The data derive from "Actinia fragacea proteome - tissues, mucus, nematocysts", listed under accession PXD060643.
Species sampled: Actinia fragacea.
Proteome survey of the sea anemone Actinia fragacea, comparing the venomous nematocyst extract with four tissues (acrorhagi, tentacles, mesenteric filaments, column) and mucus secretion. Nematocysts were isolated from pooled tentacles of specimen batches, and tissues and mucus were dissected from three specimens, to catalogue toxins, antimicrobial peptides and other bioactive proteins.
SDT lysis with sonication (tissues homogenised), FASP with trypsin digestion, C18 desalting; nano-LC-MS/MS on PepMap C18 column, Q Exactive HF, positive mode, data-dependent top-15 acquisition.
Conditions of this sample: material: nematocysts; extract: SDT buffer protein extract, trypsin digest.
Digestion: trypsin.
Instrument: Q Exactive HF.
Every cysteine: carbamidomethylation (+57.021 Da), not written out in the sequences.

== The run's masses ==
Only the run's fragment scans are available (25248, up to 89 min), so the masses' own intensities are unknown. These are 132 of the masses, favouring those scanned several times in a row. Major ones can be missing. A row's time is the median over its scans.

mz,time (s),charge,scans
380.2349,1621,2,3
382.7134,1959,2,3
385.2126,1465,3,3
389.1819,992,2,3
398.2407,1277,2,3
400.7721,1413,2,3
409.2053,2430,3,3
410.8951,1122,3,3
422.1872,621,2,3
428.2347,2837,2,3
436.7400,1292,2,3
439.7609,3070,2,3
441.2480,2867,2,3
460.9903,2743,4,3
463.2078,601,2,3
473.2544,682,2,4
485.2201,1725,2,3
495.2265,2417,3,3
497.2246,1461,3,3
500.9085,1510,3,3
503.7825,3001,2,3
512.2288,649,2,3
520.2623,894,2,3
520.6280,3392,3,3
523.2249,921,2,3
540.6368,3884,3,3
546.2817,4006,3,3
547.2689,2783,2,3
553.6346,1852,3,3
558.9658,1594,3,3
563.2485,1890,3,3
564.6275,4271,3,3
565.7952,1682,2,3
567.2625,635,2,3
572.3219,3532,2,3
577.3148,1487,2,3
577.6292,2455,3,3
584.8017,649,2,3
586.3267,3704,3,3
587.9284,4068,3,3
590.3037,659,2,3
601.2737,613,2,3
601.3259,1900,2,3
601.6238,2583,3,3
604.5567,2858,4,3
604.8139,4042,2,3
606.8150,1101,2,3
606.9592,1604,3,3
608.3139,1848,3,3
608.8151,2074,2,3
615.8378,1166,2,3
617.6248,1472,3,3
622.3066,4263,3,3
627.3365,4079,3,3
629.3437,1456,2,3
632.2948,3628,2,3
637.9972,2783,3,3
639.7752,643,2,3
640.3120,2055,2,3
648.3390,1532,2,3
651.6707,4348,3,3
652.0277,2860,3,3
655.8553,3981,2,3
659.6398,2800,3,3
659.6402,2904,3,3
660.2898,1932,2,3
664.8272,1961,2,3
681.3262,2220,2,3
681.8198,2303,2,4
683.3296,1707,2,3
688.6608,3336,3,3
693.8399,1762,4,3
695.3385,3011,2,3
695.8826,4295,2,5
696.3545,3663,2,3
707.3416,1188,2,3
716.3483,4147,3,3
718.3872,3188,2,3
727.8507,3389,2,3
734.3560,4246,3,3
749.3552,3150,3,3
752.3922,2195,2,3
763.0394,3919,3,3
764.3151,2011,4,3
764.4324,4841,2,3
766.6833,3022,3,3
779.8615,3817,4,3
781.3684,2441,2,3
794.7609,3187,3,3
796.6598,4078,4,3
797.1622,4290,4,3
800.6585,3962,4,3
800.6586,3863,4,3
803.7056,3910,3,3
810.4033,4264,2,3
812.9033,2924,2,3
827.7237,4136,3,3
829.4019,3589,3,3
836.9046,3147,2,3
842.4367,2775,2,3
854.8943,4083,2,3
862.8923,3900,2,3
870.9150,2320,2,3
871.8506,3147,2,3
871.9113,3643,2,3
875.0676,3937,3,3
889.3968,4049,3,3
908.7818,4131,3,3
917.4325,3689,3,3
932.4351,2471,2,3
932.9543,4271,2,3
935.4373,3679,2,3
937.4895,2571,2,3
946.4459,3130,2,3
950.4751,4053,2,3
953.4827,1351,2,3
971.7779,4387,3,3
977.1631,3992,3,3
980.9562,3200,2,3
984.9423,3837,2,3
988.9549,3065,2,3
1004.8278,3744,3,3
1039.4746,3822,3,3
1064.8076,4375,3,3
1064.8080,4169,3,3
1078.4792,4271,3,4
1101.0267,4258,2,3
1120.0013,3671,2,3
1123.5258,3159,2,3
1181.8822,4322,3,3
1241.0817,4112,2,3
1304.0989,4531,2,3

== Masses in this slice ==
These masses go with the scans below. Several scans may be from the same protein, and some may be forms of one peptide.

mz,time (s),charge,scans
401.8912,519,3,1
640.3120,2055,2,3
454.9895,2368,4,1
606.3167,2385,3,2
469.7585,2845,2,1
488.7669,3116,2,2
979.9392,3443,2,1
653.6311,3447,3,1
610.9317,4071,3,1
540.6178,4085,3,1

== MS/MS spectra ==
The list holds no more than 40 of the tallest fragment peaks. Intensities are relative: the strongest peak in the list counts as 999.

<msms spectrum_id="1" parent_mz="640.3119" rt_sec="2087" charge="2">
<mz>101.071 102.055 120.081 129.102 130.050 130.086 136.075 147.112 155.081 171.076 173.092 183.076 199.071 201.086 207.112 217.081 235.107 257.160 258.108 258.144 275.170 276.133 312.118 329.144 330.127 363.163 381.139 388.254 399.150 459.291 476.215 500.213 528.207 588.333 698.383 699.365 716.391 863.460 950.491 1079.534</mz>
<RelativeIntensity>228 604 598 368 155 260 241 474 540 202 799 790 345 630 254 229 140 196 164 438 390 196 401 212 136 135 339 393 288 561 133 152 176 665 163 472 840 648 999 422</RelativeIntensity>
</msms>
Possible sequences: {"EAESFQEALQK": "confident, 99%"}
Protein: Uncharacterized protein LOC116287357 (LOC116287357, A0A6P8H0D8, Actinia tenebrosa)
Assigned peaks: 147.112 y1+, 275.170 y2+, 388.254 y3+, 459.291 y4+, 588.333 y5+, 716.391 y6+, 863.460 y7+, 950.491 y8+, 1079.534 y9+, 201.086 b2+, 330.127 b3+, 129.102 y1-H2O+, 130.086 y1-NH3+, 257.160 y2-H2O+, 258.144 y2-NH3+, 698.383 y6-H2O+, 699.365 y6-NH3+, 183.076 b2-H2O+, 312.118 b3-H2O+, 399.150 b4-H2O+, 102.055 a1+, 173.092 a2+, 199.071 internal-ES-H2O, 207.112 internal-SF-CO, 217.081 internal-ES, 235.107 internal-SF, 258.108 internal-QE, 276.133 internal-FQ, 329.144 internal-QEA, 363.163 internal-SFQ, 476.215 internal-FQEA, 101.071 imm Q, 120.081 imm F

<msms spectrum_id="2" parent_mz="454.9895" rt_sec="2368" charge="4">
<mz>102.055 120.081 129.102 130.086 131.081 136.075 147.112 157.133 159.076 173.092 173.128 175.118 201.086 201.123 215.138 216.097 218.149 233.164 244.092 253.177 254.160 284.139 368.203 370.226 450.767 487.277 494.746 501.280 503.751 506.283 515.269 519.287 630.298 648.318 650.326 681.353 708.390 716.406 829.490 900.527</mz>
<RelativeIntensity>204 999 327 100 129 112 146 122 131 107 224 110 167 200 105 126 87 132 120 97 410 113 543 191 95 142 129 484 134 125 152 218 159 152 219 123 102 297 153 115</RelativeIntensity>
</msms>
Possible sequences: {"RPNFDSAEALSKPWAK": "confident, 99%"}
Protein: Uncharacterized protein LOC116287357 (LOC116287357, A0A6P8H0D8, Actinia tenebrosa)
Assigned peaks: 147.112 y1+, 218.149 y2+, 501.280 y4+, 716.406 y6+, 829.490 y7+, 900.527 y8+, 450.767 y8++, 254.160 b2+, 368.203 b3+, 515.269 b4+, 630.298 b5+, 129.102 y1-H2O+, 130.086 y1-NH3+, 201.123 y2-NH3+, 506.283 y9-H2O++, 487.277 a4+, 131.081 internal-SA-CO, 159.076 internal-SA, 173.092 internal-AE-CO, 201.086 internal-AE, 284.139 internal-PW, 102.055 imm E, 120.081 imm F

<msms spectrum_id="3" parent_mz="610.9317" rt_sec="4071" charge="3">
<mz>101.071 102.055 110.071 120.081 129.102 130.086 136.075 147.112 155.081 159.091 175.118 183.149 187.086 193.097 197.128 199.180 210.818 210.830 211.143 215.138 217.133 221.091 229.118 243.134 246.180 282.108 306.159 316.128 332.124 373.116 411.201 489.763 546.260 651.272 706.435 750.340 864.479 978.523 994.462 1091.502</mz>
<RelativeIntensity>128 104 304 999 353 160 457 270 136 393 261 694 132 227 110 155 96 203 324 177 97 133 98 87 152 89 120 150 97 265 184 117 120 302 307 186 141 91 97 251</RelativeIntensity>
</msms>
Possible sequences: {"GYFPCDPPFVTDEMR": "confident, 99%"}
Protein: Uncharacterized protein LOC116287357 (LOC116287357, A0A6P8H0D8, Actinia tenebrosa)
Assigned peaks: 175.118 y1+, 306.159 y2+, 651.272 y5+, 750.340 y6+, 994.462 y8+, 546.260 y9++, 221.091 b2+, 193.097 a2+, 373.116 internal-PCD, 102.055 imm E, 120.081 imm F, 136.075 imm Y

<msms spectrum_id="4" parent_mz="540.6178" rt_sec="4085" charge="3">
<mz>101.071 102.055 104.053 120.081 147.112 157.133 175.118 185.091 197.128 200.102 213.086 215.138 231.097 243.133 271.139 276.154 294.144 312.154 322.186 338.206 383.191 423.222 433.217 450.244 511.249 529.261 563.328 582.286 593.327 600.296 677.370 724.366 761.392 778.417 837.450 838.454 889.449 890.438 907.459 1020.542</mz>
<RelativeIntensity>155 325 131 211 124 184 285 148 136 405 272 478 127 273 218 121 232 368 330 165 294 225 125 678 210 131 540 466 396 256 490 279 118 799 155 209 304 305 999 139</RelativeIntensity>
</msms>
Possible sequences: {"ETVAQAIETNIQFR": "confident, 99%"}
Protein: Uncharacterized protein LOC116287357 (LOC116287357, A0A6P8H0D8, Actinia tenebrosa)
Assigned peaks: 175.118 y1+, 322.186 y2+, 450.244 y3+, 563.328 y4+, 677.370 y5+, 778.417 y6+, 907.459 y7+, 1020.542 y8+, 231.097 b2+, 529.261 b5+, 600.296 b6+, 433.217 y3-NH3+, 761.392 y6-NH3+, 889.449 y7-H2O+, 890.438 y7-NH3+, 213.086 b2-H2O+, 312.154 b3-H2O+, 383.191 b4-H2O+, 511.249 b5-H2O+, 582.286 b6-H2O+, 102.055 a1+, 200.102 internal-AQ, 215.138 internal-IE-CO, 243.133 internal-IE, 271.139 internal-AQA, 101.071 imm Q, 120.081 imm F

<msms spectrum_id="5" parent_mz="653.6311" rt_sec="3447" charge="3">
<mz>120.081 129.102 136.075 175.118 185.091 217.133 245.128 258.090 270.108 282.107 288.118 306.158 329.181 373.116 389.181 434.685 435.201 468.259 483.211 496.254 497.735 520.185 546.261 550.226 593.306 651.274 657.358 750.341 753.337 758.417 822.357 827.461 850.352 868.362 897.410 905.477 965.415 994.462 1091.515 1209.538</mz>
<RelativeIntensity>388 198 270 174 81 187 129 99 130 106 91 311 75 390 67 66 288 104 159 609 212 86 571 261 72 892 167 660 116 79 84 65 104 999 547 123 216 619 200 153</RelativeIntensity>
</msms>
Compared with scan 3, the neutral mass is about 128.10 Da heavier. Recurring here: scan 3's y1+, y2+, y5+, y6+, y8+ and y9++.
Possible sequences: {"KGYFPCDPPFVTDEMR": "confident, 99%"}
Protein: Uncharacterized protein LOC116287357 (LOC116287357, A0A6P8H0D8, Actinia tenebrosa)
Assigned peaks: 175.118 y1+, 306.158 y2+, 435.201 y3+, 550.226 y4+, 651.274 y5+, 750.341 y6+, 897.410 y7+, 994.462 y8+, 497.735 y8++, 1091.515 y9+, 546.261 y9++, 496.254 b4+, 593.306 b5+, 753.337 b6+, 868.362 b7+, 434.685 b7++, 965.415 b8+, 483.211 b8++, 1209.538 b10+, 850.352 b7-H2O+, 468.259 a4+, 217.133 internal-FP-CO, 245.128 internal-FP, 258.090 internal-PC, 373.116 internal-PCD, 520.185 internal-FPCD, 120.081 imm F, 136.075 imm Y

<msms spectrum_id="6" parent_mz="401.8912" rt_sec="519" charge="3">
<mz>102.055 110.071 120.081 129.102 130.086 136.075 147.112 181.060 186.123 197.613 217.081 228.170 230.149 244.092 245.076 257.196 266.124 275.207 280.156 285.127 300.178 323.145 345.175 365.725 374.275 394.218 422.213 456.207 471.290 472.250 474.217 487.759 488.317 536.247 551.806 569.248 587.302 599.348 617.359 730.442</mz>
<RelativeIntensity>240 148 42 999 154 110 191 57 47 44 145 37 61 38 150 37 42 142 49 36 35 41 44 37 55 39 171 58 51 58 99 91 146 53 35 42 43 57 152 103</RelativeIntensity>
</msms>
Possible sequences: {"TKDELENVKK": "confident, 99%"}
Protein: Uncharacterized protein LOC116287357 (LOC116287357, A0A6P8H0D8, Actinia tenebrosa)
Assigned peaks: 147.112 y1+, 275.207 y2+, 374.275 y3+, 488.317 y4+, 617.359 y5+, 730.442 y6+, 365.725 y6++, 487.759 y8++, 551.806 y9++, 230.149 b2+, 345.175 b3+, 474.217 b4+, 587.302 b5+, 129.102 y1-H2O+, 130.086 y1-NH3+, 257.196 y2-H2O+, 471.290 y4-NH3+, 599.348 y5-H2O+, 300.178 y5-H2O++, 456.207 b4-H2O+, 102.055 imm E

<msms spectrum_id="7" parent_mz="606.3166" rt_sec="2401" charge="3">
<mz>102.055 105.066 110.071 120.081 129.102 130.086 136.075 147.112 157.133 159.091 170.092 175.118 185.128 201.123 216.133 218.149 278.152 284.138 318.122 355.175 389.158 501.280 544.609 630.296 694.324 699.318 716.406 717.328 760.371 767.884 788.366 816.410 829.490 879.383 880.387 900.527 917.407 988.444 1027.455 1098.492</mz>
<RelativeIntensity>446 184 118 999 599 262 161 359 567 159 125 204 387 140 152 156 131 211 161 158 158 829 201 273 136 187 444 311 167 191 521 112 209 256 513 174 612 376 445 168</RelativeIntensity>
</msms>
The same neutral mass as scan 2, in a different charge state. The peaks in common include that scan's b5+, y1+, y2+, y4+, y6+, y7+ and y8+.
Possible sequences: {"RPNFDSAEALSKPWAK": "confident, 99%"}
Protein: Uncharacterized protein LOC116287357 (LOC116287357, A0A6P8H0D8, Actinia tenebrosa)
Assigned peaks: 147.112 y1+, 218.149 y2+, 501.280 y4+, 716.406 y6+, 829.490 y7+, 900.527 y8+, 630.296 b5+, 717.328 b6+, 788.366 b7+, 917.407 b8+, 988.444 b9+, 129.102 y1-H2O+, 130.086 y1-NH3+, 201.123 y2-NH3+, 699.318 b6-H2O+, 760.371 a7+, 157.133 internal-AL-CO, 185.128 internal-AL, 216.133 internal-SK, 284.138 internal-PW, 355.175 internal-PWA, 102.055 imm E, 120.081 imm F, 159.091 imm W

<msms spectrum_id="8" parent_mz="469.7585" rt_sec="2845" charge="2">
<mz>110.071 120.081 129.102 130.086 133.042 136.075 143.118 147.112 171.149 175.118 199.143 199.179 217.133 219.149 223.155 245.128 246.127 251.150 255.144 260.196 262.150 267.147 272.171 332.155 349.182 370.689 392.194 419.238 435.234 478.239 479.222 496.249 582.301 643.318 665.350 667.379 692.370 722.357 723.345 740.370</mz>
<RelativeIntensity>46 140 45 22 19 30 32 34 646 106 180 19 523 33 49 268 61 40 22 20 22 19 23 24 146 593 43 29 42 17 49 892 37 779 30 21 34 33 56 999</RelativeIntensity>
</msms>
Possible sequences: {"VVPFFSSR": "confident, 99%"}
Protein: Uncharacterized protein LOC116287357 (LOC116287357, A0A6P8H0D8, Actinia tenebrosa)
Assigned peaks: 175.118 y1+, 262.150 y2+, 349.182 y3+, 496.249 y4+, 643.318 y5+, 740.370 y6+, 370.689 y6++, 199.143 b2+, 332.155 y3-NH3+, 478.239 y4-H2O+, 479.222 y4-NH3+, 722.357 y6-H2O+, 723.345 y6-NH3+, 171.149 a2+, 217.133 internal-PF-CO, 245.128 internal-PF, 392.194 internal-PFF, 120.081 imm F

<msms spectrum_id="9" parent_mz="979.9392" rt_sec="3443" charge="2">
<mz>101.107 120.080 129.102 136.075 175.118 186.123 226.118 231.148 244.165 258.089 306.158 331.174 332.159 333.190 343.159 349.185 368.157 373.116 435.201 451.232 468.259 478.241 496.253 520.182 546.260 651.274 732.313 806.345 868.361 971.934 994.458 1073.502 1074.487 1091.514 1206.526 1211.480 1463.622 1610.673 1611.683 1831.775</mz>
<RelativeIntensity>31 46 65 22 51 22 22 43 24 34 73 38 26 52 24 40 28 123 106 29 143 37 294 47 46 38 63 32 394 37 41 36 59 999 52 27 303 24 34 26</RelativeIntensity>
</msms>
The same neutral mass as scan 5, in a different charge state and at about the same time. Recurring here: that scan's b7+, y1+, y2+, y3+, y5+, y8+, y9+ and y9++.
Possible sequences: {"KGYFPCDPPFVTDEMR": "confident, 99%"}
Protein: Uncharacterized protein LOC116287357 (LOC116287357, A0A6P8H0D8, Actinia tenebrosa)
Assigned peaks: 175.118 y1+, 306.158 y2+, 435.201 y3+, 651.274 y5+, 994.458 y8+, 1091.514 y9+, 546.260 y9++, 1463.622 y12+, 732.313 y12++, 186.123 b2+, 349.185 b3+, 496.253 b4+, 868.361 b7+, 1073.502 y9-H2O+, 1074.487 y9-NH3+, 331.174 b3-H2O+, 332.159 b3-NH3+, 478.241 b4-H2O+, 101.107 a1+, 468.259 a4+, 258.089 internal-PC, 368.157 internal-GYF, 373.116 internal-PCD, 520.182 internal-FPCD, 120.080 imm F, 136.075 imm Y

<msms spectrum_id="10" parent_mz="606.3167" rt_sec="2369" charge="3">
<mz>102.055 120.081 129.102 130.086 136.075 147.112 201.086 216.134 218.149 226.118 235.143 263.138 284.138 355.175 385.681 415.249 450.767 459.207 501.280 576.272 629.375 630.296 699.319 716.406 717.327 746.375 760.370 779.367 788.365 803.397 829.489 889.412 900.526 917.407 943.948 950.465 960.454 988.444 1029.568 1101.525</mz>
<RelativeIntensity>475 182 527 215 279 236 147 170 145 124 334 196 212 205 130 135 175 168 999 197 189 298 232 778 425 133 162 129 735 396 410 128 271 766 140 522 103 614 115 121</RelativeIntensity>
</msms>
Same precursor as scan 7. The peaks in common include scan 7's b8+, b9+, y1+, y2+, y4+, y6+, y7+ and y8+.
Possible sequences: {"RPNFDSAEALSKPWAK": "confident, 99%"}
Protein: Uncharacterized protein LOC116287357 (LOC116287357, A0A6P8H0D8, Actinia tenebrosa)
Assigned peaks: 147.112 y1+, 218.149 y2+, 501.280 y4+, 629.375 y5+, 716.406 y6+, 829.489 y7+, 415.249 y7++, 900.526 y8+, 450.767 y8++, 1029.568 y9+, 630.296 b5+, 717.327 b6+, 788.365 b7+, 917.407 b8+, 459.207 b8++, 988.444 b9+, 1101.525 b10+, 129.102 y1-H2O+, 130.086 y1-NH3+, 699.319 b6-H2O+, 385.681 b7-H2O++, 760.370 a7+, 889.412 a8+, 960.454 a9+, 201.086 internal-AE, 216.134 internal-SK, 284.138 internal-PW, 355.175 internal-PWA, 102.055 imm E, 120.081 imm F

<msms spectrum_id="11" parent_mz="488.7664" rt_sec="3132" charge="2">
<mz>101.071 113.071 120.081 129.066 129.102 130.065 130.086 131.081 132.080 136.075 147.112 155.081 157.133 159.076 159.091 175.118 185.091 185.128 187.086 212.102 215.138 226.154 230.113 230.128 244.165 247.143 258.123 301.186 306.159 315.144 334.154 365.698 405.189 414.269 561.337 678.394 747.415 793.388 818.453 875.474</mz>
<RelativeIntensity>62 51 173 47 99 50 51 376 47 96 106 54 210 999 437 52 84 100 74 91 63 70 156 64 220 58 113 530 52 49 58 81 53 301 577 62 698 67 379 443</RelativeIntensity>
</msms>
Possible sequences: {"TGAWFLGPK": "confident, 99%"}
Protein: Uncharacterized protein LOC116287357 (LOC116287357, A0A6P8H0D8, Actinia tenebrosa)
Assigned peaks: 147.112 y1+, 244.165 y2+, 301.186 y3+, 414.269 y4+, 561.337 y5+, 747.415 y6+, 818.453 y7+, 875.474 y8+, 159.076 b2+, 230.113 b3+, 129.102 y1-H2O+, 130.086 y1-NH3+, 226.154 y2-H2O+, 365.698 y6-NH3++, 212.102 b3-H2O+, 131.081 a2+, 101.071 internal-GA-CO, 129.066 internal-GA, 155.081 internal-GP, 230.128 internal-AW-CO, 258.123 internal-AW, 306.159 internal-WF-CO, 315.144 internal-GAW, 334.154 internal-WF, 405.189 internal-AWF, 120.081 imm F, 159.091 imm W

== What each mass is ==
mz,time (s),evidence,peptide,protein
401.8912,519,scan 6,TKDELENVKK,Uncharacterized protein LOC116287357 (A0A6P8H0D8)
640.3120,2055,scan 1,EAESFQEALQK,Uncharacterized protein LOC116287357 (A0A6P8H0D8)
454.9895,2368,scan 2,RPNFDSAEALSKPWAK,Uncharacterized protein LOC116287357 (A0A6P8H0D8)
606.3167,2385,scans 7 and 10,RPNFDSAEALSKPWAK,Uncharacterized protein LOC116287357 (A0A6P8H0D8)
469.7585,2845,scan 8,VVPFFSSR,Uncharacterized protein LOC116287357 (A0A6P8H0D8)
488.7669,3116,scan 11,TGAWFLGPK,Uncharacterized protein LOC116287357 (A0A6P8H0D8)
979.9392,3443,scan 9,KGYFPCDPPFVTDEMR,Uncharacterized protein LOC116287357 (A0A6P8H0D8)
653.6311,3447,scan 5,KGYFPCDPPFVTDEMR,Uncharacterized protein LOC116287357 (A0A6P8H0D8)
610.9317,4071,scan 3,GYFPCDPPFVTDEMR,Uncharacterized protein LOC116287357 (A0A6P8H0D8)
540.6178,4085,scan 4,ETVAQAIETNIQFR,Uncharacterized protein LOC116287357 (A0A6P8H0D8)

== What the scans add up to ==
- Scans 1, 2, 3, 4, 5, 6, 7, 8, 9, 10 and 11: 8 peptides of Uncharacterized protein LOC116287357 (LOC116287357, A0A6P8H0D8, Actinia tenebrosa). These scans cover residues 21-45, 54-104 and 109-116 of its 946 residues.